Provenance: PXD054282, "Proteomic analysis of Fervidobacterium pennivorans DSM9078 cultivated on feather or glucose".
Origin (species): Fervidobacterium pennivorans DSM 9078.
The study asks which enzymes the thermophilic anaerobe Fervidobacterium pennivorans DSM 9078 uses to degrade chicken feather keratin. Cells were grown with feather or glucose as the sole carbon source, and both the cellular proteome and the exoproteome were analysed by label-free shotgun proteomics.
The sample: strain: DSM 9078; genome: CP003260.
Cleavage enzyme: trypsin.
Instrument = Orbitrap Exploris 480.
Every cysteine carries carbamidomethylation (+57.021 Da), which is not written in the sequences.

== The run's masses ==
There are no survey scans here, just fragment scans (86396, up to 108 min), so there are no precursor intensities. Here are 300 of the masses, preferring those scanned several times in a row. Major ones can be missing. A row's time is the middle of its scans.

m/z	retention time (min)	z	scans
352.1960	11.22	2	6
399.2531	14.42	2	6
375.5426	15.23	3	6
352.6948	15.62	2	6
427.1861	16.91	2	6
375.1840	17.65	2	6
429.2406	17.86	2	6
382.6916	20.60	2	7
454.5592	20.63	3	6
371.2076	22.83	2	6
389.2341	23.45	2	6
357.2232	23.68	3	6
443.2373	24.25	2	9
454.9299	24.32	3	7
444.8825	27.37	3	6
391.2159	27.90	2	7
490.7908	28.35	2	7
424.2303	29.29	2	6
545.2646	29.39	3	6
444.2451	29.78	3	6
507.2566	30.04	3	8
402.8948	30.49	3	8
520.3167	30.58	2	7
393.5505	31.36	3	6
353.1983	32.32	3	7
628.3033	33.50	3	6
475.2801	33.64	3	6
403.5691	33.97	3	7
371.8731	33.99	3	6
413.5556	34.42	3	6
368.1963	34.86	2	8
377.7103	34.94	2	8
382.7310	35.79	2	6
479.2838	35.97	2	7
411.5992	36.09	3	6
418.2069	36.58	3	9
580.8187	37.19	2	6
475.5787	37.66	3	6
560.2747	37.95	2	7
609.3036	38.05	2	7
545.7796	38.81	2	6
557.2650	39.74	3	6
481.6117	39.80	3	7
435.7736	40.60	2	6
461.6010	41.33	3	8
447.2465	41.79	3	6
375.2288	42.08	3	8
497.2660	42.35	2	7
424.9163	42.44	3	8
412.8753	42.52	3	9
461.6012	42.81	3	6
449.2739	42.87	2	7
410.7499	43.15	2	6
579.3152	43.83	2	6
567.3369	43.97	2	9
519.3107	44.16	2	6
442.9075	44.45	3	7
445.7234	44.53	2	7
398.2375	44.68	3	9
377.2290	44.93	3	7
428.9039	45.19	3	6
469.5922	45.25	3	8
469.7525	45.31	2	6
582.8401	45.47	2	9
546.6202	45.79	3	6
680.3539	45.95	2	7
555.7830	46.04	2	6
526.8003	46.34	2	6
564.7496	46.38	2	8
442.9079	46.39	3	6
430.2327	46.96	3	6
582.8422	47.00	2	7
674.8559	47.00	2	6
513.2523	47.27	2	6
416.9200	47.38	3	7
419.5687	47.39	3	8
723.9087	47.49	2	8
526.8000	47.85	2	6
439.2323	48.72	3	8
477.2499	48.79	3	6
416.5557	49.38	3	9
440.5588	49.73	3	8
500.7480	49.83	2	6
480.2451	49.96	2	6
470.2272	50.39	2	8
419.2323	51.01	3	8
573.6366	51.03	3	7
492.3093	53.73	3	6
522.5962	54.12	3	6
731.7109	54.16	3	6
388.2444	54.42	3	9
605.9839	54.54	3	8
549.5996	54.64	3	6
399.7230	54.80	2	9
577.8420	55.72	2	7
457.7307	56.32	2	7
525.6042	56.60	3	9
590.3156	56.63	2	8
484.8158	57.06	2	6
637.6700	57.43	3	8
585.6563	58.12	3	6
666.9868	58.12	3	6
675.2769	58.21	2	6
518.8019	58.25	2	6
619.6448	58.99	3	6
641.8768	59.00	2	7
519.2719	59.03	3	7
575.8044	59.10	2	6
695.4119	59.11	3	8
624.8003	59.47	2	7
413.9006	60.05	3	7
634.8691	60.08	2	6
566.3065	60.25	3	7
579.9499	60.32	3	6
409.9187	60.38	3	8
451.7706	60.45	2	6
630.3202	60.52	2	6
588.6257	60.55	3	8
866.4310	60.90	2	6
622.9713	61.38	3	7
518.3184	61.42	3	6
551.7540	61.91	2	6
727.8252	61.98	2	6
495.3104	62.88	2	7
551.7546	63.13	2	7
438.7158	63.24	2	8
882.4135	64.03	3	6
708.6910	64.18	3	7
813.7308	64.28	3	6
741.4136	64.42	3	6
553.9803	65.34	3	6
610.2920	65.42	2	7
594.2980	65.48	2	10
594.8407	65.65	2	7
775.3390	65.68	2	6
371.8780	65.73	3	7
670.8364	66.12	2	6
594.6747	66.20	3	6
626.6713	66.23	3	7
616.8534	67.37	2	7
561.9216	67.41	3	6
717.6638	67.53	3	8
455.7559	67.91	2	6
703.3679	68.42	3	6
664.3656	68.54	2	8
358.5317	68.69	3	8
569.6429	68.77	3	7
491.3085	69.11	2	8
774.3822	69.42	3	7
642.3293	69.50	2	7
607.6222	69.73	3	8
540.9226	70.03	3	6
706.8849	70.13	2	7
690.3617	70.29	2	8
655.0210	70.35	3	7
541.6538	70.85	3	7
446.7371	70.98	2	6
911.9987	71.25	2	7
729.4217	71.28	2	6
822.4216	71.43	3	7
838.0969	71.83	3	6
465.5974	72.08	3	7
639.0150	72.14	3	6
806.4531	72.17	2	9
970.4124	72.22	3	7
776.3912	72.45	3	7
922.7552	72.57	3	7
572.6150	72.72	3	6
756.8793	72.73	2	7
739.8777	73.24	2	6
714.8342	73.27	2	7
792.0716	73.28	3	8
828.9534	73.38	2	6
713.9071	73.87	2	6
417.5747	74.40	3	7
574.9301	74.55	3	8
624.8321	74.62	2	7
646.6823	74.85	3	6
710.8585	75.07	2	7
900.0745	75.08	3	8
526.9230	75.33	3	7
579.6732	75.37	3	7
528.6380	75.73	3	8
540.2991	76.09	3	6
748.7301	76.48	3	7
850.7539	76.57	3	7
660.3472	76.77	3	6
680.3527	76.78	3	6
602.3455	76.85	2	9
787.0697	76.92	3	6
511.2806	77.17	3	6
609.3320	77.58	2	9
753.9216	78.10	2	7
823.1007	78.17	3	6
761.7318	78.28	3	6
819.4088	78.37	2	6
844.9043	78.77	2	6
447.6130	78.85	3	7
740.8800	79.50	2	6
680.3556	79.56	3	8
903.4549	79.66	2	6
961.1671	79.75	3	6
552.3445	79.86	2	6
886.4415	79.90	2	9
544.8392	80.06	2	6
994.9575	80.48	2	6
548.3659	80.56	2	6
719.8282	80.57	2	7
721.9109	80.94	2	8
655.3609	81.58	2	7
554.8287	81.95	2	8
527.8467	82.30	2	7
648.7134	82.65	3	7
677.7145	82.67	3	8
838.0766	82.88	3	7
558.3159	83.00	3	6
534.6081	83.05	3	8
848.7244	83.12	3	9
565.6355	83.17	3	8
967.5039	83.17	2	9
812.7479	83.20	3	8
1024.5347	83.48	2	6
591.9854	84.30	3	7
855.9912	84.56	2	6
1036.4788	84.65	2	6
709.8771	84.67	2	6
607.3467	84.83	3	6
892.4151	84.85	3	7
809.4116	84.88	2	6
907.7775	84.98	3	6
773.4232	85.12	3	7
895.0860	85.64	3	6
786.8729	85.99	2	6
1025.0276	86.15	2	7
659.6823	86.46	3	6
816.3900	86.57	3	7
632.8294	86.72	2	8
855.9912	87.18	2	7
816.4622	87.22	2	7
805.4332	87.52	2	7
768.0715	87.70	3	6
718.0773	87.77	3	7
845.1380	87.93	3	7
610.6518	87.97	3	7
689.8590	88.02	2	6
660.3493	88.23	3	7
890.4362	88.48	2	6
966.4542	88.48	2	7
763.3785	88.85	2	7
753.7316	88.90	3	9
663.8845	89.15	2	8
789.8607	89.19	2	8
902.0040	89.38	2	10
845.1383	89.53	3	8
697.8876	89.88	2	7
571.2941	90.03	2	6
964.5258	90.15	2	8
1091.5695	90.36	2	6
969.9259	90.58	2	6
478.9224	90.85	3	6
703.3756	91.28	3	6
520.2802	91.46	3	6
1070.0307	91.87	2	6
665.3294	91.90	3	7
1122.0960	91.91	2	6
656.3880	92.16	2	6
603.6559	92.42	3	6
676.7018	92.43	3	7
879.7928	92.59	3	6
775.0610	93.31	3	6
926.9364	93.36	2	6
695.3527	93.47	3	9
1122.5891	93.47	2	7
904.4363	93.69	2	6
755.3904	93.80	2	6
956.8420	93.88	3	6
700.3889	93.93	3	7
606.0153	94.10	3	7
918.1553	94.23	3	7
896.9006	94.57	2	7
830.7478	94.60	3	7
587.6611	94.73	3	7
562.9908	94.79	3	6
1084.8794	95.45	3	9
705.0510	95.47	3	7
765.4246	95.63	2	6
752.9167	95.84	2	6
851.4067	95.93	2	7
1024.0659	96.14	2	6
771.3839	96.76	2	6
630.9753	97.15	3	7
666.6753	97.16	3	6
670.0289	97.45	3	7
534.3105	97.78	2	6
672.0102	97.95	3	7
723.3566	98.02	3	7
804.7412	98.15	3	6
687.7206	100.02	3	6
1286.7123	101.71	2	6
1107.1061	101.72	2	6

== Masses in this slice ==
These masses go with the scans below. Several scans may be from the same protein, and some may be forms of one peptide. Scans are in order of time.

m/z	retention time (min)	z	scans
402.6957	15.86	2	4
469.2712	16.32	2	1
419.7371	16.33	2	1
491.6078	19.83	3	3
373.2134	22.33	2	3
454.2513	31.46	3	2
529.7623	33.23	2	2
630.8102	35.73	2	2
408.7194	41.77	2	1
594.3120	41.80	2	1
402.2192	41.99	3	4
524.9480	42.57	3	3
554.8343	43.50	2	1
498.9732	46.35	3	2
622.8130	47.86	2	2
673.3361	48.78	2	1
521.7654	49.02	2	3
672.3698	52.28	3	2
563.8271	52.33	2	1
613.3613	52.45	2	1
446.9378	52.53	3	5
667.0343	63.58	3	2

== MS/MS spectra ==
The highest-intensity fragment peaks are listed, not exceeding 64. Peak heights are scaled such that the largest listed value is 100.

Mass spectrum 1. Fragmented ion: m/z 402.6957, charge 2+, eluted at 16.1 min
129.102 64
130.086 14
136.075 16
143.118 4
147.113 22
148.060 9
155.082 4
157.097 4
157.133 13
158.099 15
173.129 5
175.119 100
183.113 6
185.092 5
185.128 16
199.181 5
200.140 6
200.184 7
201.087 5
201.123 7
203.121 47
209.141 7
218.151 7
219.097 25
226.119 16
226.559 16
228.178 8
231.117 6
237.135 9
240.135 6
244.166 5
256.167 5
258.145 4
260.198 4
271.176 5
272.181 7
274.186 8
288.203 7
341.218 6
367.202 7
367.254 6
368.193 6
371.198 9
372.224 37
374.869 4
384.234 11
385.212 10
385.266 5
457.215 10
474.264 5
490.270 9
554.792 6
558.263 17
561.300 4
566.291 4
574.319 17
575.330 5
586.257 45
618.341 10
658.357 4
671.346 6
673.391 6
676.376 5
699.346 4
Hits: no confident match

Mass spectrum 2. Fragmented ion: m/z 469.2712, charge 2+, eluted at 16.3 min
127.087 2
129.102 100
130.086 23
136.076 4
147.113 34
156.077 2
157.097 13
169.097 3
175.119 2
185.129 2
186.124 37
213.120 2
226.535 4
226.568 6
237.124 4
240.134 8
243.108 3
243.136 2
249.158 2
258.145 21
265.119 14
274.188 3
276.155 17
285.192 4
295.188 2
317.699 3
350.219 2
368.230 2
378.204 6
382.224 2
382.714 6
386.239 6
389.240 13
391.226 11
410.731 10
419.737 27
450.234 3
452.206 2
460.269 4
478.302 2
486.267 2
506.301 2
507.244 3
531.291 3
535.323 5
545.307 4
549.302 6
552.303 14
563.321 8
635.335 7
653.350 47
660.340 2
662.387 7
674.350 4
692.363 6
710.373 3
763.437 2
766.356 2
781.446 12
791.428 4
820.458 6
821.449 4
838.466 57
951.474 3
Hits:
* VGKTYIEK 99%
From: Large ribosomal subunit protein bL17 (rplQ, H9UD68)
Annotated peaks:
m/z 129.10: a(2)
m/z 130.09: y(1)-NH3
m/z 136.08: immonium Y
m/z 147.11: y(1)
m/z 157.10: b(2)
m/z 186.12: internal-GK
m/z 237.12: internal-TY-CO
m/z 243.14: internal-IE
m/z 258.15: y(2)-H2O
m/z 265.12: internal-TY
m/z 276.16: y(2)
m/z 285.19: b(3)
m/z 368.23: b(4)-H2O
m/z 378.20: internal-TYI
m/z 382.22: y(6)-H2O++
m/z 382.71: y(6)-NH3++
m/z 386.24: b(4)
m/z 389.24: y(3)
m/z 391.23: y(6)++
m/z 410.73: y(7)-H2O++
m/z 419.74: y(7)++
m/z 450.23: internal-GKTY
m/z 460.27: prec-H2O++
m/z 507.24: internal-TYIE
m/z 531.29: b(5)-H2O
m/z 549.30: b(5)
m/z 552.30: y(4)
m/z 635.34: y(5)-H2O
m/z 653.35: y(5)
m/z 662.39: b(6)
m/z 763.44: y(6)-H2O
m/z 781.45: y(6)
m/z 791.43: b(7)
m/z 820.46: y(7)-H2O
m/z 838.47: y(7)

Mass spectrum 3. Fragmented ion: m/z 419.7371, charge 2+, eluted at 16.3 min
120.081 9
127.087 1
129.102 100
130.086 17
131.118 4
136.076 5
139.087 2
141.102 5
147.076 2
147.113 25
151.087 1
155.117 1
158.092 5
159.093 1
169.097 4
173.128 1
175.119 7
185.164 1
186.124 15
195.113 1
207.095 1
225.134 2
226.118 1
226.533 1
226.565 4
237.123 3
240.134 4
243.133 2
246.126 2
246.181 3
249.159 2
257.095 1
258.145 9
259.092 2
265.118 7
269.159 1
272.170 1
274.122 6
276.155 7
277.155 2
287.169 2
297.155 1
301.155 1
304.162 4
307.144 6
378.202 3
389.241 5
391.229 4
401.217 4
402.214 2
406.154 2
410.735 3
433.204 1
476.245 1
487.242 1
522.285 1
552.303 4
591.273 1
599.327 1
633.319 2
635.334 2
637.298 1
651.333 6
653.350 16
Relative to scan 2, the neutral mass is about 99.07 Da lighter. Recurring here: that scan's y(1), y(2), y(3), y(4), y(5) and y(6)++. Moved by the same mass: that scan's b(3) to 186.12 (b(2) here), b(4) to 287.17 (b(3) here).
Hits:
* GKTYIEK 99%
From: Large ribosomal subunit protein bL17 (rplQ, H9UD68)
Annotated peaks:
m/z 129.10: y(1)-H2O
m/z 130.09: y(1)-NH3
m/z 136.08: immonium Y
m/z 147.11: y(1)
m/z 169.10: b(2)-NH3
m/z 186.12: b(2)
m/z 258.15: y(2)-H2O
m/z 269.16: b(3)-H2O
m/z 276.16: y(2)
m/z 287.17: b(3)
m/z 378.20: internal-TYI
m/z 389.24: y(3)
m/z 391.23: y(6)++
m/z 410.74: prec-H2O++
m/z 433.20: b(4)-NH3
m/z 552.30: y(4)
m/z 635.33: y(5)-H2O
m/z 653.35: y(5)

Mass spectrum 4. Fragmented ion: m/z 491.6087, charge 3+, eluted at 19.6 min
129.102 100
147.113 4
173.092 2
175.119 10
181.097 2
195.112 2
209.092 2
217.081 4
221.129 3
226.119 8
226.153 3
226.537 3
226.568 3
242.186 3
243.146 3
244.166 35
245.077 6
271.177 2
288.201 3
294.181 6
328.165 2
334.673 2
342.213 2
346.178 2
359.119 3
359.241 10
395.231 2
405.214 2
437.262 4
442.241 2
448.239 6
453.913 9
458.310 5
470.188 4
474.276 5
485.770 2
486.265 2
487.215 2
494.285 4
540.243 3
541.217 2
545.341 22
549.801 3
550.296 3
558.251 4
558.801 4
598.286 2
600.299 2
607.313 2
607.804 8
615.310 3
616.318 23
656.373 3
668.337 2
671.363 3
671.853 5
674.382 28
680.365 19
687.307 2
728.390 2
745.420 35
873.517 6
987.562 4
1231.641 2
Hits:
* IKDENKAESVALR 99%
From: Large ribosomal subunit protein bL17 (rplQ, H9UD68)
Annotated peaks:
m/z 175.12: y(1)
m/z 217.08: internal-ES
m/z 242.19: b(2)
m/z 243.15: internal-NK
m/z 245.08: internal-DE
m/z 271.18: y(2)-NH3
m/z 288.20: y(2)
m/z 342.21: y(3)-NH3
m/z 359.12: internal-DEN
m/z 359.24: y(3)
m/z 437.26: y(8)++
m/z 453.91: y(12)+++
m/z 458.31: y(4)
m/z 485.77: y(9)-NH3++
m/z 487.22: internal-KDEN
m/z 494.29: y(9)++
m/z 545.34: y(5)
m/z 549.80: y(10)-H2O++
m/z 550.30: y(10)-NH3++
m/z 558.80: y(10)++
m/z 600.30: b(5)
m/z 607.31: y(11)-H2O++
m/z 607.80: y(11)-NH3++
m/z 616.32: y(11)++
m/z 656.37: y(6)-H2O
m/z 671.36: y(12)-H2O++
m/z 671.85: y(12)-NH3++
m/z 674.38: y(6)
m/z 680.37: y(12)++
m/z 728.39: b(6)
m/z 745.42: y(7)
m/z 873.52: y(8)
m/z 987.56: y(9)
m/z 1231.64: y(11)

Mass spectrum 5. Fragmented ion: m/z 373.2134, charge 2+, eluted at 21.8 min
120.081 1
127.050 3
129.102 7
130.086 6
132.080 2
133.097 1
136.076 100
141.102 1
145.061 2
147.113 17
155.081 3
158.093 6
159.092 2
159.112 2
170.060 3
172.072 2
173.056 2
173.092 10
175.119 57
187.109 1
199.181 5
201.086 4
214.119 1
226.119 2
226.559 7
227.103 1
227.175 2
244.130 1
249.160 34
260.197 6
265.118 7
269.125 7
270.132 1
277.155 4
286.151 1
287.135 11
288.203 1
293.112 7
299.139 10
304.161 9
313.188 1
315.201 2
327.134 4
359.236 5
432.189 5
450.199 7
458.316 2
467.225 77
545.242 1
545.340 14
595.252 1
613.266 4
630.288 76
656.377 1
Against scan 4, the neutral mass is about 727.39 Da lighter. The peaks in common include that scan's y(1), y(2), y(3) and y(5).
Hits:
* AESVALR 95%
From: Large ribosomal subunit protein bL17 (rplQ, H9UD68)
Annotated peaks:
m/z 158.09: y(1)-NH3
m/z 173.09: a(2)
m/z 175.12: y(1)
m/z 201.09: b(2)
m/z 288.20: y(2)
m/z 359.24: y(3)
m/z 545.34: y(5)
m/z 656.38: y(6)-H2O

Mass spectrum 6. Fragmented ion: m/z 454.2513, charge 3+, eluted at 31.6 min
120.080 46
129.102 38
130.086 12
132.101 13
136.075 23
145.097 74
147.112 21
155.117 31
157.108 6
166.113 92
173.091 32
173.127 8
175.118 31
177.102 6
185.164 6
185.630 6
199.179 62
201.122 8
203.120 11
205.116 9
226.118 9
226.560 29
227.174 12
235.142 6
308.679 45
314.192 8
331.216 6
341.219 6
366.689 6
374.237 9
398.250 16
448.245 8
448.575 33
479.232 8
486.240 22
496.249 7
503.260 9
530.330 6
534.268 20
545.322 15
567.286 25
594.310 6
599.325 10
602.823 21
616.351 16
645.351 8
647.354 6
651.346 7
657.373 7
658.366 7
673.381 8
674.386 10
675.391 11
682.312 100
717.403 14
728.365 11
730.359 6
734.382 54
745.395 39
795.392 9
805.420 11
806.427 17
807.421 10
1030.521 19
Hits:
* RQIFAELGDRR 99%
From: Large ribosomal subunit protein bL17 (rplQ, H9UD68)
Annotated peaks:
m/z 120.08: immonium F
m/z 157.11: y(1)-H2O
m/z 166.11: y(2)++
m/z 175.12: y(1)
m/z 308.68: b(5)++
m/z 314.19: y(2)-NH3
m/z 331.22: y(2)
m/z 398.25: b(3)
m/z 448.25: prec-H2O+++
m/z 448.58: prec-NH3+++
m/z 486.24: y(4)-NH3
m/z 503.26: y(4)
m/z 545.32: b(4)
m/z 594.31: y(10)-NH3++
m/z 599.33: b(5)-NH3
m/z 602.82: y(10)++
m/z 616.35: b(5)
m/z 717.40: a(6)
m/z 728.37: b(6)-NH3
m/z 745.40: b(6)
m/z 1030.52: b(9)
Probably co-isolated: TASLCGLGK/2 at m/z 453.74, with y(1) 147.11, b(2) 173.09, y(4) 374.24, y(5) 534.27, y(6) 647.35, y(7) 734.38, y(8) 805.42

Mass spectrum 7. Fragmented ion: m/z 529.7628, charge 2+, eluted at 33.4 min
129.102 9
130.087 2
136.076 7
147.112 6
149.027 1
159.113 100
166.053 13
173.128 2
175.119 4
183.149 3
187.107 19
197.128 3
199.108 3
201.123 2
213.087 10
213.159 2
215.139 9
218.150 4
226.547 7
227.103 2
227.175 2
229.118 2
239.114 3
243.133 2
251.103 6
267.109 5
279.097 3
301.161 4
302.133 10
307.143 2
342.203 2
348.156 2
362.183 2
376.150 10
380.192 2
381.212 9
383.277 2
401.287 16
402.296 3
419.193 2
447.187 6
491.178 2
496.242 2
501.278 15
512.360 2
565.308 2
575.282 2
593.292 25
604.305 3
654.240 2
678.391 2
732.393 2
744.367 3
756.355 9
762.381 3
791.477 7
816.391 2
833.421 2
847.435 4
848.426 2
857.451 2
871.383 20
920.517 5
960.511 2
Hits: not identified

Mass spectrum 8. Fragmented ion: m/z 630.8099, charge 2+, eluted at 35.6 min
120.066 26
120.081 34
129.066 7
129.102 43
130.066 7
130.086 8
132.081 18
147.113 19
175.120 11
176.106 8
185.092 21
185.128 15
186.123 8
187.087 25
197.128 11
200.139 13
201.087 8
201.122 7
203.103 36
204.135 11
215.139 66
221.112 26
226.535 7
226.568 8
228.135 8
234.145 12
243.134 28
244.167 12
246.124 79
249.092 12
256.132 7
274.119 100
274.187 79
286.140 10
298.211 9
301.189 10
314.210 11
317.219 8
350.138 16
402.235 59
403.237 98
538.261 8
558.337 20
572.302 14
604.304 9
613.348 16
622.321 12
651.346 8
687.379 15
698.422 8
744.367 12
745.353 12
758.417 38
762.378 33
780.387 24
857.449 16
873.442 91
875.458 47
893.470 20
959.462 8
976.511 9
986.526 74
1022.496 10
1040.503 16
Hits:
* EIIEHGTIM[Oxidation]TT 99%
From: Large ribosomal subunit protein bL17 (rplQ, H9UD68)
Annotated peaks:
m/z 120.07: y(1)
m/z 203.10: y(2)-H2O
m/z 215.14: a(2)
m/z 221.11: y(2)
m/z 243.13: b(2)
m/z 350.14: y(3)-H2O
m/z 604.30: b(5)-H2O
m/z 622.32: b(5)
m/z 762.38: b(7)-H2O
m/z 780.39: b(7)
m/z 875.46: b(8)-H2O
m/z 893.47: b(8)
m/z 976.51: b(9)-CH4SO
m/z 1022.50: b(9)-H2O
m/z 1040.50: b(9)

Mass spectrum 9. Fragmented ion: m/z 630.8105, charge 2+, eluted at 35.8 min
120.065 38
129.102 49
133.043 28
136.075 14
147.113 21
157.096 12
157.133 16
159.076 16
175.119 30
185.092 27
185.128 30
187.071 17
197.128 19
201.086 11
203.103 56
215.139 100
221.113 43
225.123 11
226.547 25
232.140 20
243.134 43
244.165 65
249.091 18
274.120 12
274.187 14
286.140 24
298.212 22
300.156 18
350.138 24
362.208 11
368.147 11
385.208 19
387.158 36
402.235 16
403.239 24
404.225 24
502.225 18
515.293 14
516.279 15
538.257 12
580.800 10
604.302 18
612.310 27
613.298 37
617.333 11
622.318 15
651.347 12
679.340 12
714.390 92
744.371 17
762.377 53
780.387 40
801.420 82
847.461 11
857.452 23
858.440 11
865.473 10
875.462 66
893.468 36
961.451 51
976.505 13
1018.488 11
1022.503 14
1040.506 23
Same precursor as scan 8 and at about the same time. Shared peaks include that scan's b(2), b(5), b(7), b(8), b(9), y(1) and y(2).
Hits:
* EIIEHGTIM[Oxidation]TT 99%
From: Large ribosomal subunit protein bL17 (rplQ, H9UD68)
Annotated peaks:
m/z 120.07: y(1)
m/z 203.10: y(2)-H2O
m/z 215.14: a(2)
m/z 221.11: y(2)
m/z 225.12: b(2)-H2O
m/z 243.13: b(2)
m/z 350.14: y(3)-H2O
m/z 368.15: y(3)
m/z 604.30: b(5)-H2O
m/z 622.32: b(5)
m/z 651.35: a(6)
m/z 679.34: b(6)
m/z 762.38: b(7)-H2O
m/z 780.39: b(7)
m/z 865.47: a(8)
m/z 875.46: b(8)-H2O
m/z 893.47: b(8)
m/z 976.51: b(9)-CH4SO
m/z 1018.49: y(9)
m/z 1022.50: b(9)-H2O
m/z 1040.51: b(9)

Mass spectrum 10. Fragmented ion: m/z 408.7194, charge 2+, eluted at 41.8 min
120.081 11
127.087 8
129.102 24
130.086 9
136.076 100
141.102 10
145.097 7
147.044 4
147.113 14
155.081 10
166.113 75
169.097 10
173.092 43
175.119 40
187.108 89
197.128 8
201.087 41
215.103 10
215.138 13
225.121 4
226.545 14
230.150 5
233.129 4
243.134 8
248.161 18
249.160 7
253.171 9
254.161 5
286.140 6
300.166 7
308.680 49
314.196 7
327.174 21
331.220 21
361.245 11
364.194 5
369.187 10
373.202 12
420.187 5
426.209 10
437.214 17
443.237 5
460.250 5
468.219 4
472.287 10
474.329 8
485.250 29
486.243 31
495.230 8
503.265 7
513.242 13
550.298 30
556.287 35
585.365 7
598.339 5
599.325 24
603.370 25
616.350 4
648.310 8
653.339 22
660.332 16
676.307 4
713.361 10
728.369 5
Relative to scan 6, the neutral mass is about 544.31 Da lighter. Shared peaks include scan 6's y(1), y(2) and y(4). Moved by the same mass: scan 6's b(6) to 201.09 (b(2) here).
Hits:
* AELGDRR 98%
From: Large ribosomal subunit protein bL17 (rplQ, H9UD68)
Annotated peaks:
m/z 173.09: a(2)
m/z 175.12: y(1)
m/z 201.09: b(2)
m/z 243.13: y(4)-H2O++
m/z 286.14: internal-LGD
m/z 300.17: y(5)-NH3++
m/z 308.68: y(5)++
m/z 314.20: y(2)-NH3
m/z 331.22: y(2)
m/z 364.19: y(6)-H2O++
m/z 373.20: y(6)++
m/z 486.24: y(4)-NH3
m/z 503.27: y(4)
m/z 598.34: y(5)-H2O
m/z 599.33: y(5)-NH3
m/z 616.35: y(5)
m/z 728.37: y(6)-NH3

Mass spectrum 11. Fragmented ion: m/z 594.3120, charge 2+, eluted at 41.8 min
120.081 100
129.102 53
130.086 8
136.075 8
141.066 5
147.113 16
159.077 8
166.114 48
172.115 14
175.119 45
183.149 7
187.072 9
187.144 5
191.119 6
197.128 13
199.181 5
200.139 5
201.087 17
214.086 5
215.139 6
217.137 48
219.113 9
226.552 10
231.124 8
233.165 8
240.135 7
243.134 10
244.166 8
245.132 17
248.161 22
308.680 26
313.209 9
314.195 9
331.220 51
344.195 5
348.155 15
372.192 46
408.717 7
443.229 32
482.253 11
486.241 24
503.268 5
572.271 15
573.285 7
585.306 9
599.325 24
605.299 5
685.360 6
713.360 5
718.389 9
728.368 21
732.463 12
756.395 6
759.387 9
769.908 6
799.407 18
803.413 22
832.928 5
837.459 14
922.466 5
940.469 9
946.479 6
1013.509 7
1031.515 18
Compared with scan 6, this peptide measures about 173.12 Da lighter. Shared peaks include scan 6's y(1), y(2) and y(4). Moved by the same mass: that scan's b(4) to 372.19 (b(3) here), b(5) to 443.23 (b(4) here), b(6) to 572.27 (b(5) here).
Hits:
* [Gln->pyro-Glu]-QIFAELGDRR 99%
From: Large ribosomal subunit protein bL17 (rplQ, H9UD68)
Annotated peaks:
m/z 120.08: immonium F
m/z 175.12: y(1)
m/z 191.12: internal-FA-CO
m/z 197.13: a(2)
m/z 201.09: internal-AE
m/z 215.14: internal-EL-CO
m/z 219.11: internal-FA
m/z 243.13: internal-EL
m/z 308.68: y(5)++
m/z 313.21: y(2)-H2O
m/z 314.20: y(2)-NH3
m/z 331.22: y(2)
m/z 344.20: a(3)
m/z 348.16: internal-FAE
m/z 372.19: b(3)
m/z 408.72: y(7)++
m/z 443.23: b(4)
m/z 482.25: y(8)++
m/z 486.24: y(4)-NH3
m/z 503.27: y(4)
m/z 572.27: b(5)
m/z 585.31: prec-H2O++
m/z 599.33: y(5)-NH3
m/z 685.36: b(6)
m/z 728.37: y(6)-NH3
m/z 799.41: y(7)-NH3
m/z 946.48: y(8)-NH3
m/z 1013.51: b(9)

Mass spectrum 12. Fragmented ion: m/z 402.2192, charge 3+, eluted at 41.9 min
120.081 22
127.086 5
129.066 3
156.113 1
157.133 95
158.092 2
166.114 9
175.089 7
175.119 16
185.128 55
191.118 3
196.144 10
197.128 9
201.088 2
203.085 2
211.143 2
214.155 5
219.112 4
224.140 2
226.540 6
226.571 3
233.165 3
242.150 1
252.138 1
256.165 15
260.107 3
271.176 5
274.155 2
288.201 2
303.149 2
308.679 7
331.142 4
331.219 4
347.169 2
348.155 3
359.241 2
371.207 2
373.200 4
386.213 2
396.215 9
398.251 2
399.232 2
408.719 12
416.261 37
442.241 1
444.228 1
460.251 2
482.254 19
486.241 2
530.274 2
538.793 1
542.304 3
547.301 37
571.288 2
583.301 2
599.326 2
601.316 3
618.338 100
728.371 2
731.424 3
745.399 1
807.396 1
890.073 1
Relative to scan 11, the neutral mass is about 17.03 Da heavier. Shared peaks include that scan's y(1), y(2), y(5)++, y(7)++ and y(8)++. Moved by the same mass: that scan's b(4) to 460.25.
Hits:
* QIFAELGDRR 99%
From: Large ribosomal subunit protein bL17 (rplQ, H9UD68)
Annotated peaks:
m/z 120.08: immonium F
m/z 158.09: y(1)-NH3
m/z 166.11: y(2)++
m/z 175.12: y(1)
m/z 214.16: a(2)
m/z 224.14: b(2)-H2O
m/z 242.15: b(2)
m/z 252.14: y(4)++
m/z 308.68: y(5)++
m/z 331.22: y(2)
m/z 348.16: internal-FAE
m/z 371.21: b(3)-H2O
m/z 373.20: y(6)++
m/z 396.22: prec-H2O+++
m/z 408.72: y(7)++
m/z 442.24: b(4)-H2O
m/z 460.25: b(4)
m/z 482.25: y(8)++
m/z 486.24: y(4)-NH3
m/z 538.79: y(9)++
m/z 571.29: b(5)-H2O
m/z 599.33: y(5)-NH3
m/z 728.37: y(6)-NH3
m/z 745.40: y(6)
Probably co-isolated: ALAMGALR/2 at m/z 401.73, with b(2) 185.13, b(3) 256.17, y(2) 288.20, y(3) 359.24, y(4) 416.26, b(5) 444.23, y(5) 547.30, y(6) 618.34, y(7) 731.42

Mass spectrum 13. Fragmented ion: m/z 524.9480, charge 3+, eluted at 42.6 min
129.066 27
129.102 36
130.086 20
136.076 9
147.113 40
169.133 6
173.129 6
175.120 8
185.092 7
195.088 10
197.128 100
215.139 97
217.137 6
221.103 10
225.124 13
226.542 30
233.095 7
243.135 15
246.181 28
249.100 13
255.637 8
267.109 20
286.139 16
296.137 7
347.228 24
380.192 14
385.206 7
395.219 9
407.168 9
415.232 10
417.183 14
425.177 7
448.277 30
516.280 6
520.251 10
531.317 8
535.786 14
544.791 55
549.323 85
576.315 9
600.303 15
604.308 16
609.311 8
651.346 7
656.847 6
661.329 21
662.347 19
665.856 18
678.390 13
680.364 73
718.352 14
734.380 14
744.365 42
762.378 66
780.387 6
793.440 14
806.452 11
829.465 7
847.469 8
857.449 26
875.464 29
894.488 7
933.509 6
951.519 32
Relative to scan 9, the neutral mass is about 312.22 Da heavier. Shared peaks include scan 9's b(2) and b(7). Shifted by that mass: that scan's y(3) to 680.36 (y(6) here).
Hits:
* EIIEHGTIMTTTVK 99%
From: Large ribosomal subunit protein bL17 (rplQ, H9UD68)
Annotated peaks:
m/z 129.10: y(1)-H2O
m/z 130.09: y(1)-NH3
m/z 147.11: y(1)
m/z 195.09: internal-HG
m/z 215.14: a(2)
m/z 225.12: b(2)-H2O
m/z 233.10: internal-MT
m/z 243.14: b(2)
m/z 246.18: y(2)
m/z 249.10: internal-EH-H2O
m/z 267.11: internal-EH
m/z 296.14: internal-HGT
m/z 347.23: y(3)
m/z 380.19: internal-IEH
m/z 425.18: internal-EHGT
m/z 448.28: y(4)
m/z 531.32: y(5)-H2O
m/z 535.79: y(10)-H2O++
m/z 544.79: y(10)++
m/z 549.32: y(5)
m/z 600.30: y(11)-H2O++
m/z 604.31: b(5)-H2O
m/z 609.31: y(11)++
m/z 656.85: y(12)-H2O++
m/z 661.33: b(6)-H2O
m/z 662.35: y(6)-H2O
m/z 665.86: y(12)++
m/z 680.36: y(6)
m/z 762.38: b(7)-H2O
m/z 780.39: b(7)
m/z 793.44: y(7)
m/z 875.46: b(8)-H2O
m/z 894.49: y(8)
m/z 933.51: y(9)-H2O
m/z 951.52: y(9)

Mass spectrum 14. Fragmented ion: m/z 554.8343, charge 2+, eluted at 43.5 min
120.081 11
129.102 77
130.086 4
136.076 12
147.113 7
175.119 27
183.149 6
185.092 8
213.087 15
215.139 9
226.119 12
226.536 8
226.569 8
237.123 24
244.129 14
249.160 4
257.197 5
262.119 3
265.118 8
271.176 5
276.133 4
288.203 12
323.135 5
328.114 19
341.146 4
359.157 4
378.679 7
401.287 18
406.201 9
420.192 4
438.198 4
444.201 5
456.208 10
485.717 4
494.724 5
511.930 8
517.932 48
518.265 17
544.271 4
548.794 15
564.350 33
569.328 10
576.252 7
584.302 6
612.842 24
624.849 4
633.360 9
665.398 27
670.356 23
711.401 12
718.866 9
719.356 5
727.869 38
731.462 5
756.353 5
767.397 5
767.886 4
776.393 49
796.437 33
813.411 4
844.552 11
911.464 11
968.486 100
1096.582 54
Hits:
* TYIEKLITK 90%
From: Large ribosomal subunit protein bL17 (rplQ, H9UD68)
Annotated peaks:
m/z 129.10: y(1)-H2O
m/z 130.09: y(1)-NH3
m/z 136.08: immonium Y
m/z 147.11: y(1)
m/z 237.12: a(2)
m/z 265.12: b(2)
m/z 731.46: y(6)
m/z 844.55: y(7)
Probably co-isolated: IPDDKKGDMTYILR/3 at m/z 555.63, with y(1) 175.12, y(2) 288.20, y(3) 401.29, y(4) 564.35, y(5) 665.40, y(6) 796.44, y(7) 911.46, y(8) 968.49, y(9) 1096.58

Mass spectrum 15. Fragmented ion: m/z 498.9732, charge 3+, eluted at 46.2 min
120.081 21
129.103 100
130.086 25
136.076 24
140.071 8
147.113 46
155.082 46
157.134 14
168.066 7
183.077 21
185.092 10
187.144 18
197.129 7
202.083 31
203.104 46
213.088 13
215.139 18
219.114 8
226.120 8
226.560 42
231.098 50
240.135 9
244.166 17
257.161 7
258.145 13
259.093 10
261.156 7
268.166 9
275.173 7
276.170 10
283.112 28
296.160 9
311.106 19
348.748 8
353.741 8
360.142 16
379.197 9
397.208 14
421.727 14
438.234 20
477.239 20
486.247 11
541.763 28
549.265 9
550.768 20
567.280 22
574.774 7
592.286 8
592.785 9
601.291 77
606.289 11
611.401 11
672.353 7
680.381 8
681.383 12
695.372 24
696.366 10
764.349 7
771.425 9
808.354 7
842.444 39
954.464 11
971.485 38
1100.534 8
Hits:
* RLVNKLVDEIAPK 90%
From: Large ribosomal subunit protein bL17 (rplQ, H9UD68)
Annotated peaks:
m/z 129.10: y(1)-H2O
m/z 130.09: y(1)-NH3
m/z 147.11: y(1)
m/z 244.17: y(2)
m/z 353.74: b(6)-H2O++
m/z 611.40: b(5)
m/z 672.35: y(6)
m/z 771.43: y(7)

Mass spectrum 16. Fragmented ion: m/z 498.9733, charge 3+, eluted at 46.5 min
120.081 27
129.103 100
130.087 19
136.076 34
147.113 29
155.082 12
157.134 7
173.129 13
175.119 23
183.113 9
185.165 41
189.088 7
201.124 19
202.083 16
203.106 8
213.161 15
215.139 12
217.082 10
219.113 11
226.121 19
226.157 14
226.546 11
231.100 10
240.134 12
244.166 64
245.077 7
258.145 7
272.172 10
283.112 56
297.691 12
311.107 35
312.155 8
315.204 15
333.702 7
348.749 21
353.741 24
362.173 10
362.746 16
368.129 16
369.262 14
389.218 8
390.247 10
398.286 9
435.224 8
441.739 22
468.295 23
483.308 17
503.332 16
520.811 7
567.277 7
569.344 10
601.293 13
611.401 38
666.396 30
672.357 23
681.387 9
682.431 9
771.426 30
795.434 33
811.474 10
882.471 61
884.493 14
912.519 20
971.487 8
The same precursor as scan 15 and at about the same time. Shared peaks include scan 15's b(5), y(1), y(2), y(6) and y(7).
Hits:
* RLVNKLVDEIAPK 99%
From: Large ribosomal subunit protein bL17 (rplQ, H9UD68)
Annotated peaks:
m/z 129.10: y(1)-H2O
m/z 130.09: y(1)-NH3
m/z 147.11: y(1)
m/z 226.16: y(2)-H2O
m/z 244.17: y(2)
m/z 297.69: b(5)-NH3++
m/z 315.20: y(3)
m/z 353.74: b(6)-H2O++
m/z 362.75: b(6)++
m/z 369.26: b(3)
m/z 483.31: b(4)
m/z 611.40: b(5)
m/z 666.40: b(12)-NH3++
m/z 672.36: y(6)
m/z 771.43: y(7)

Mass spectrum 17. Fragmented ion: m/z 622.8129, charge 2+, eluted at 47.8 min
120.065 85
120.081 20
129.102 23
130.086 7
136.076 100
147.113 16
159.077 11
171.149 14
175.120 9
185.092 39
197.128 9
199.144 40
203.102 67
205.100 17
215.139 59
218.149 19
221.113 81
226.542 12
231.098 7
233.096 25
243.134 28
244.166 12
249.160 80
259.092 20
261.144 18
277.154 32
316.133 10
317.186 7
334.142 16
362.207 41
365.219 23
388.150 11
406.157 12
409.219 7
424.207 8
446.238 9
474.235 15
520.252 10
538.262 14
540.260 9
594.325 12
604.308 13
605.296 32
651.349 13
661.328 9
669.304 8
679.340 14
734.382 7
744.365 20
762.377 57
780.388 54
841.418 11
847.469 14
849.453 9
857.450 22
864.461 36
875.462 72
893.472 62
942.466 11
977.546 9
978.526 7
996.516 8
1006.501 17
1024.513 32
Against scan 8, the neutral mass is about 15.99 Da lighter. Shared peaks include that scan's b(2), b(7), b(8), y(1) and y(2). Moved by the same mass: scan 8's b(9) to 1024.51.
Hits:
* EIIEHGTIMTT 99%
From: Large ribosomal subunit protein bL17 (rplQ, H9UD68)
Annotated peaks:
m/z 120.07: y(1)
m/z 159.08: internal-GT
m/z 203.10: y(2)-H2O
m/z 205.10: internal-MT-CO
m/z 215.14: a(2)
m/z 221.11: y(2)
m/z 233.10: internal-MT
m/z 243.13: b(2)
m/z 334.14: y(3)-H2O
m/z 409.22: internal-HGTI
m/z 604.31: b(5)-H2O
m/z 605.30: y(6)-H2O
m/z 651.35: a(6)
m/z 661.33: b(6)-H2O
m/z 679.34: b(6)
m/z 762.38: b(7)-H2O
m/z 780.39: b(7)
m/z 875.46: b(8)-H2O
m/z 893.47: b(8)
m/z 996.52: a(9)
m/z 1006.50: b(9)-H2O
m/z 1024.51: b(9)

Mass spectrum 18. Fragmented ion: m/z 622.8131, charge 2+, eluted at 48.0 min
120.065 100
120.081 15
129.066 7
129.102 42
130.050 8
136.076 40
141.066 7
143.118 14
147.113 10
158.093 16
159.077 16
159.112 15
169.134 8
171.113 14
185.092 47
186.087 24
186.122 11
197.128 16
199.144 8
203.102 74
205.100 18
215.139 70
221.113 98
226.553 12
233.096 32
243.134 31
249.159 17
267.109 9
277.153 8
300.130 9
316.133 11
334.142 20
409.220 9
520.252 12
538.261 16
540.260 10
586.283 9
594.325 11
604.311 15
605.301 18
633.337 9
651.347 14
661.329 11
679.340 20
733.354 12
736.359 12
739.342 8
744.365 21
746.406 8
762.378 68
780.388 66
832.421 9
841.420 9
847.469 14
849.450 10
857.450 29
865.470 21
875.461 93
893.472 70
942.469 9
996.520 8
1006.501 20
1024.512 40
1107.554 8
The same precursor as scan 17 and at about the same time. Shared peaks include that scan's b(2), b(6), b(7), b(8), b(9), y(1) and y(2).
Hits:
* EIIEHGTIMTT 99%
From: Large ribosomal subunit protein bL17 (rplQ, H9UD68)
Annotated peaks:
m/z 120.07: y(1)
m/z 141.07: internal-GT-H2O
m/z 159.08: internal-GT
m/z 203.10: y(2)-H2O
m/z 205.10: internal-MT-CO
m/z 215.14: a(2)
m/z 221.11: y(2)
m/z 233.10: internal-MT
m/z 243.13: b(2)
m/z 267.11: internal-EH
m/z 334.14: y(3)-H2O
m/z 409.22: internal-HGTI
m/z 604.31: b(5)-H2O
m/z 605.30: y(6)-H2O
m/z 651.35: a(6)
m/z 661.33: b(6)-H2O
m/z 679.34: b(6)
m/z 762.38: b(7)-H2O
m/z 780.39: b(7)
m/z 875.46: b(8)-H2O
m/z 893.47: b(8)
m/z 996.52: a(9)
m/z 1006.50: b(9)-H2O
m/z 1024.51: b(9)
m/z 1107.55: b(10)-H2O

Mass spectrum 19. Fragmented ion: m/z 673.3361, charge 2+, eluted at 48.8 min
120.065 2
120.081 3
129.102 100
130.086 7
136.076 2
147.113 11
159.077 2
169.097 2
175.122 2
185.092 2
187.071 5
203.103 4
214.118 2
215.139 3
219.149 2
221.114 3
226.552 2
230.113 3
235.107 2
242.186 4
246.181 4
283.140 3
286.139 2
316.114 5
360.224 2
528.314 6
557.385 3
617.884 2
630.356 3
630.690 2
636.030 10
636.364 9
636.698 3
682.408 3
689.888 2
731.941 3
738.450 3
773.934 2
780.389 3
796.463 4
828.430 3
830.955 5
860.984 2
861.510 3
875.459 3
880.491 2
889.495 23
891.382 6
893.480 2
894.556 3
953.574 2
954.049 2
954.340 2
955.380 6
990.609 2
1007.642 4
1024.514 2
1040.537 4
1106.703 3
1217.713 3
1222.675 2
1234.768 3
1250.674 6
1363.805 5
Compared with scan 18, this peptide measures about 101.05 Da heavier. Recurring here: that scan's b(7), b(8), b(9), y(1) and y(2).
Hits:
* EIIEHGTIMTTT 75%
* none of these 25%
From: Large ribosomal subunit protein bL17 (rplQ, H9UD68), if the peptide is right
Annotated peaks:
m/z 120.07: y(1)
m/z 203.10: y(2)-H2O
m/z 215.14: a(2)
m/z 221.11: y(2)
m/z 780.39: b(7)
m/z 875.46: b(8)-H2O
m/z 893.48: b(8)
m/z 1024.51: b(9)

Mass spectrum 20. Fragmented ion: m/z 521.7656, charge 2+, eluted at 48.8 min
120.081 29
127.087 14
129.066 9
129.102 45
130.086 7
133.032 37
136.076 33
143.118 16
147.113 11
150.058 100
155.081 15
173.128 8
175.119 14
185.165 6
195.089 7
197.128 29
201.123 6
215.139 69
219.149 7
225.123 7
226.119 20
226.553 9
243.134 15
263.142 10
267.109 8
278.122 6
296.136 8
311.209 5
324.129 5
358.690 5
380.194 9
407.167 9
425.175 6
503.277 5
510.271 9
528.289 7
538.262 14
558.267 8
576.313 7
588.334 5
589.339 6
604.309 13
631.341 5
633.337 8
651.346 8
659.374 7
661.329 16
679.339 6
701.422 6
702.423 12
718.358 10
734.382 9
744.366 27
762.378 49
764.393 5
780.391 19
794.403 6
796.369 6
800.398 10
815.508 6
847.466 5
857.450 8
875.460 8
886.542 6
Against scan 17, this peptide measures about 202.09 Da lighter. The peaks in common include scan 17's b(2), b(6) and b(7).
Hits:
* EIIEHGTIM 99%
From: Large ribosomal subunit protein bL17 (rplQ, H9UD68)
Annotated peaks:
m/z 150.06: y(1)
m/z 215.14: a(2)
m/z 225.12: b(2)-H2O
m/z 243.13: b(2)
m/z 263.14: y(2)
m/z 296.14: internal-HGT
m/z 324.13: internal-EHG
m/z 380.19: internal-IEH
m/z 425.18: internal-EHGT
m/z 558.27: y(5)
m/z 604.31: b(5)-H2O
m/z 651.35: a(6)
m/z 661.33: b(6)-H2O
m/z 679.34: b(6)
m/z 762.38: b(7)-H2O
m/z 780.39: b(7)
m/z 800.40: y(7)
m/z 875.46: b(8)-H2O

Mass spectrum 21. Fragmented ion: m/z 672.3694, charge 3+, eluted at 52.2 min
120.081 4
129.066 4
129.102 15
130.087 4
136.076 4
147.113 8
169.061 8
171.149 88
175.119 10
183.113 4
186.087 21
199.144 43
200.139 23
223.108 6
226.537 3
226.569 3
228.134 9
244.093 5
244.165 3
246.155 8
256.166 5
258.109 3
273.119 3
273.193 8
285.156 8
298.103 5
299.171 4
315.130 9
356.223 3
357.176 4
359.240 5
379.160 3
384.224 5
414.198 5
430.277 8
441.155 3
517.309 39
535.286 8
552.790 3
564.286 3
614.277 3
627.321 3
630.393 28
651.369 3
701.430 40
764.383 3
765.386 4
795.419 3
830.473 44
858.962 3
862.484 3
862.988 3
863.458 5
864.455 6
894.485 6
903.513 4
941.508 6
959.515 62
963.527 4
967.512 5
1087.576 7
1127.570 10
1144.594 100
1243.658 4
Hits:
* NLAKEIIEHGTIM[Oxidation]TTTVK 90%
From: Large ribosomal subunit protein bL17 (rplQ, H9UD68)
Annotated peaks:
m/z 129.10: y(1)-H2O
m/z 130.09: y(1)-NH3
m/z 147.11: y(1)
m/z 200.14: a(2)
m/z 228.13: b(2)
m/z 299.17: b(3)
m/z 552.79: y(10)++
m/z 651.37: b(12)-H2O++
m/z 858.96: y(15)++
m/z 862.48: y(16)-CH4SO++
m/z 862.99: y(16)-CH4SO++ M+1
m/z 894.49: y(16)++
m/z 903.51: y(9)-CH4SO
m/z 967.51: y(9)
Probably co-isolated: VVGQEEAISAIAR/2 at m/z 671.87, with y(1) 175.12, b(2) 199.14, y(2) 246.16, b(3) 256.17, y(3) 359.24, b(4) 384.22, y(4) 430.28, y(5) 517.31, y(6) 630.39, y(7) 701.43, y(8) 830.47, y(9) 959.52, y(10) 1087.58, y(11) 1144.59, y(12) 1243.66

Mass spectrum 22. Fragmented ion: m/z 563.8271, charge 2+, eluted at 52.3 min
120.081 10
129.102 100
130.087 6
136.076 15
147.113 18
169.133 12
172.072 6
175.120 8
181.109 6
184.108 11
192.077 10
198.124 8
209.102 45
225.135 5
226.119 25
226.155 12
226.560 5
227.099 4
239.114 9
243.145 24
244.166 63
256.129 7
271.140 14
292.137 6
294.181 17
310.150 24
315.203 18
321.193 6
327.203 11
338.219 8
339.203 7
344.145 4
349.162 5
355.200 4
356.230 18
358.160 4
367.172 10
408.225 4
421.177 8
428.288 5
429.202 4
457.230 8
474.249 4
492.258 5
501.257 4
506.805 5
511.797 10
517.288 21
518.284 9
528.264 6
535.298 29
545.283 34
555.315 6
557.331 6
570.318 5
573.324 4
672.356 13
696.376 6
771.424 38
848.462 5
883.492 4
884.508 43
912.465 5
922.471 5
Relative to scan 15, this peptide measures about 368.26 Da lighter. The peaks in common include that scan's y(1), y(2), y(6) and y(7). Shifted by that mass: that scan's b(5) to 243.15 (b(2) here).
Hits:
* NKLVDEIAPK 99%
From: Large ribosomal subunit protein bL17 (rplQ, H9UD68)
Annotated peaks:
m/z 129.10: y(1)-H2O
m/z 130.09: y(1)-NH3
m/z 147.11: y(1)
m/z 225.14: b(2)-H2O
m/z 226.12: b(2)-NH3
m/z 226.16: y(2)-H2O
m/z 243.15: b(2)
m/z 244.17: y(2)
m/z 315.20: y(3)
m/z 338.22: b(3)-H2O
m/z 339.20: b(3)-NH3
m/z 344.15: internal-VDE
m/z 356.23: b(3)
m/z 358.16: internal-DEI
m/z 428.29: y(4)
m/z 457.23: internal-LVDE
m/z 506.81: y(9)++
m/z 555.32: prec-NH3++
m/z 557.33: y(5)
m/z 672.36: y(6)
m/z 771.42: y(7)
m/z 883.49: b(8)
m/z 884.51: y(8)

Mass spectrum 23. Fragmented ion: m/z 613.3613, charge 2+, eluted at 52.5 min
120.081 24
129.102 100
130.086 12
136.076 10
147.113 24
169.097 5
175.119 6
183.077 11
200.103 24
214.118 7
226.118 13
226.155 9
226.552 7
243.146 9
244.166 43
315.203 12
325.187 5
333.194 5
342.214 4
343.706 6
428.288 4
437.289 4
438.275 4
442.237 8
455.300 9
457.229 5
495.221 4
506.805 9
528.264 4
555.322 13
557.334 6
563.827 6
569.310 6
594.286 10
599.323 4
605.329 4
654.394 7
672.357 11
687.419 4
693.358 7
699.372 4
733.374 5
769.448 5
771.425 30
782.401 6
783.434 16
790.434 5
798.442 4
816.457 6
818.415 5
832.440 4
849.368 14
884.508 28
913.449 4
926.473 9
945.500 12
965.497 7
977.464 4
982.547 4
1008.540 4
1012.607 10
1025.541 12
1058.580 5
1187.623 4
Relative to scan 22, this peptide measures about 99.07 Da heavier. Shared peaks include scan 22's y(2), y(3), y(4), y(5), y(6), y(7), y(8) and y(9)++. Shifted by that mass: that scan's b(2) to 342.21 (b(3) here), b(3) to 455.30 (b(4) here), b(8) to 982.55 (b(9) here).
Hits:
* VNKLVDEIAPK 99%
From: Large ribosomal subunit protein bL17 (rplQ, H9UD68)
Annotated peaks:
m/z 129.10: y(1)-H2O
m/z 130.09: y(1)-NH3
m/z 147.11: y(1)
m/z 214.12: b(2)
m/z 226.16: y(2)-H2O
m/z 244.17: y(2)
m/z 315.20: y(3)
m/z 325.19: b(3)-NH3
m/z 342.21: b(3)
m/z 428.29: y(4)
m/z 437.29: b(4)-H2O
m/z 438.28: b(4)-NH3
m/z 455.30: b(4)
m/z 457.23: internal-LVDE
m/z 506.81: y(9)++
m/z 557.33: y(5)
m/z 563.83: y(10)++
m/z 672.36: y(6)
m/z 771.43: y(7)
m/z 798.44: b(7)
m/z 884.51: y(8)
m/z 982.55: b(9)
m/z 1012.61: y(9)

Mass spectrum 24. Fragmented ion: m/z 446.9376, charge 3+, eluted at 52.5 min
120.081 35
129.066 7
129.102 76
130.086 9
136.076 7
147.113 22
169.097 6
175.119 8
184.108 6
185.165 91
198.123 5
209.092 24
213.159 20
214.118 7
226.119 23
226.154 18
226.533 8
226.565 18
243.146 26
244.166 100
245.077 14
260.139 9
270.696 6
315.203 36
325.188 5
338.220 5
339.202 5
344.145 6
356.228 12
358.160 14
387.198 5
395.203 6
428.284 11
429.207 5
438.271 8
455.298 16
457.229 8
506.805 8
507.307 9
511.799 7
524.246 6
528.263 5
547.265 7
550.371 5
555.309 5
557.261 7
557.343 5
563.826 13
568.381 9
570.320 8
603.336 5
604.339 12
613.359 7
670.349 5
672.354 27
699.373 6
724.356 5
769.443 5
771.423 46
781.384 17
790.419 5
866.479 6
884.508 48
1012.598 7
Relative to scan 23, the neutral mass is about 113.08 Da heavier. Shared peaks include that scan's y(3), y(4), y(6), y(7), y(8), y(9), y(9)++ and y(10)++. Shifted by that mass: that scan's b(3) to 455.30 (b(4) here), b(4) to 568.38 (b(5) here).
Hits:
* LVNKLVDEIAPK 99%
From: Large ribosomal subunit protein bL17 (rplQ, H9UD68)
Annotated peaks:
m/z 129.10: y(1)-H2O
m/z 130.09: y(1)-NH3
m/z 147.11: y(1)
m/z 169.10: internal-AP
m/z 185.17: a(2)
m/z 213.16: b(2)
m/z 214.12: internal-VN
m/z 226.15: y(2)-H2O
m/z 243.15: internal-NK
m/z 244.17: y(2)
m/z 245.08: internal-DE
m/z 315.20: y(3)
m/z 344.15: internal-VDE
m/z 356.23: internal-NKL
m/z 358.16: internal-DEI
m/z 428.28: y(4)
m/z 438.27: b(4)-NH3
m/z 455.30: b(4)
m/z 457.23: internal-LVDE
m/z 506.81: y(9)++
m/z 507.31: y(9)++ M+1
m/z 550.37: b(5)-H2O
m/z 555.31: y(10)-NH3++
m/z 563.83: y(10)++
m/z 568.38: b(5)
m/z 613.36: y(11)++
m/z 672.35: y(6)
m/z 771.42: y(7)
m/z 884.51: y(8)
m/z 1012.60: y(9)

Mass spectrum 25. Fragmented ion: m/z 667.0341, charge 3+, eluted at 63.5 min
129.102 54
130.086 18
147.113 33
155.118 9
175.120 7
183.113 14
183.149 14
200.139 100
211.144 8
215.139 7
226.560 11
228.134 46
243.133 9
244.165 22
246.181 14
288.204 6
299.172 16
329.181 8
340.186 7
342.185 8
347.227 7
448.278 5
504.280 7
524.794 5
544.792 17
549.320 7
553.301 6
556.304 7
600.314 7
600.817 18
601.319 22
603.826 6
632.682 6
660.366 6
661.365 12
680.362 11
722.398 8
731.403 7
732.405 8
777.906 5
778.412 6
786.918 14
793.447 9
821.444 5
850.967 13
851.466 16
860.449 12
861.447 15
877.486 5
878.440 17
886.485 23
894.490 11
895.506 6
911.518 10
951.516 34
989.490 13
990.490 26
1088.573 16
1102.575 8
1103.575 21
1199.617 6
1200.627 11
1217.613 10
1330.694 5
Compared with scan 21, this peptide measures about 16.01 Da lighter. Shared peaks include that scan's b(2), b(3) and y(1). Moved by the same mass, divided by the ion's charge: that scan's y(9) to 951.52, y(10)++ to 544.79, y(15)++ to 850.97, y(16)++ to 886.49.
Hits:
* NLAKEIIEHGTIMTTTVK 99%
From: Large ribosomal subunit protein bL17 (rplQ, H9UD68)
Annotated peaks:
m/z 129.10: y(1)-H2O
m/z 130.09: y(1)-NH3
m/z 147.11: y(1)
m/z 200.14: a(2)
m/z 215.14: internal-TI
m/z 228.13: b(2)
m/z 243.13: internal-EI
m/z 246.18: y(2)
m/z 299.17: b(3)
m/z 329.18: internal-AKE
m/z 347.23: y(3)
m/z 448.28: y(4)
m/z 524.79: b(9)++
m/z 544.79: y(10)++
m/z 549.32: y(5)
m/z 553.30: b(10)++
m/z 556.30: b(5)
m/z 600.31: y(11)-H2O++
m/z 603.83: b(11)++
m/z 660.37: b(12)++
m/z 661.37: prec-NH3+++
m/z 680.36: y(6)
m/z 722.40: y(13)++
m/z 777.91: y(14)-H2O++
m/z 778.41: y(14)-NH3++
m/z 786.92: y(14)++
m/z 793.45: y(7)
m/z 850.97: y(15)++
m/z 851.47: y(15)++ M+1
m/z 886.49: y(16)++
m/z 894.49: y(8)
m/z 911.52: b(8)
m/z 951.52: y(9)
m/z 1088.57: y(10)
m/z 1199.62: y(11)-H2O
m/z 1217.61: y(11)
m/z 1330.69: y(12)
Probably co-isolated: MPLEENISELR/2 at m/z 665.84, with y(1) 175.12, y(2) 288.20, b(3) 342.19, y(4) 504.28, y(6) 731.40, y(7) 860.45, y(8) 989.49, y(9) 1102.58

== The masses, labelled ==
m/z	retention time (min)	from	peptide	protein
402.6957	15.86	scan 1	not assigned	-
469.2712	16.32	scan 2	VGKTYIEK	rplQ
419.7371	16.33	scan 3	GKTYIEK	rplQ
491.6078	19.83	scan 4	IKDENKAESVALR	rplQ
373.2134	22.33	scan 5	AESVALR	rplQ
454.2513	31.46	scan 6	RQIFAELGDRR	rplQ
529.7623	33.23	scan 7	not assigned	-
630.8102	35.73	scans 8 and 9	EIIEHGTIM[Oxidation]TT	rplQ
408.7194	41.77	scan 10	AELGDRR	rplQ
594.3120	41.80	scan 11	[Gln->pyro-Glu]-QIFAELGDRR	rplQ
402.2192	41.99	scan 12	QIFAELGDRR	rplQ
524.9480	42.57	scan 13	EIIEHGTIMTTTVK	rplQ
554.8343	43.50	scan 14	TYIEKLITK	rplQ
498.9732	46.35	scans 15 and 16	RLVNKLVDEIAPK	rplQ
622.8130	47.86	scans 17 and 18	EIIEHGTIMTT	rplQ
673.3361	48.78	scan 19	EIIEHGTIMTTT (uncertain)	rplQ, if the peptide is right
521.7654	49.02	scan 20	EIIEHGTIM	rplQ
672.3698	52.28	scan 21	NLAKEIIEHGTIM[Oxidation]TTTVK	rplQ
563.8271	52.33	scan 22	NKLVDEIAPK	rplQ
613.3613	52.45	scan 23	VNKLVDEIAPK	rplQ
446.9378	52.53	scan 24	LVNKLVDEIAPK	rplQ
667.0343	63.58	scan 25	NLAKEIIEHGTIMTTTVK	rplQ

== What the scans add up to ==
- Scans 2, 3, 4, 5, 6, 8, 9, 10, 11, 12, 13, 14, 15, 16, 17, 18, 20, 21, 22, 23, 24 and 25: 16 peptides of Large ribosomal subunit protein bL17 (rplQ, H9UD68). These scans cover residues 23-40, 43-54 and 61-96 of its 128 residues. Scan 19 may belong here too.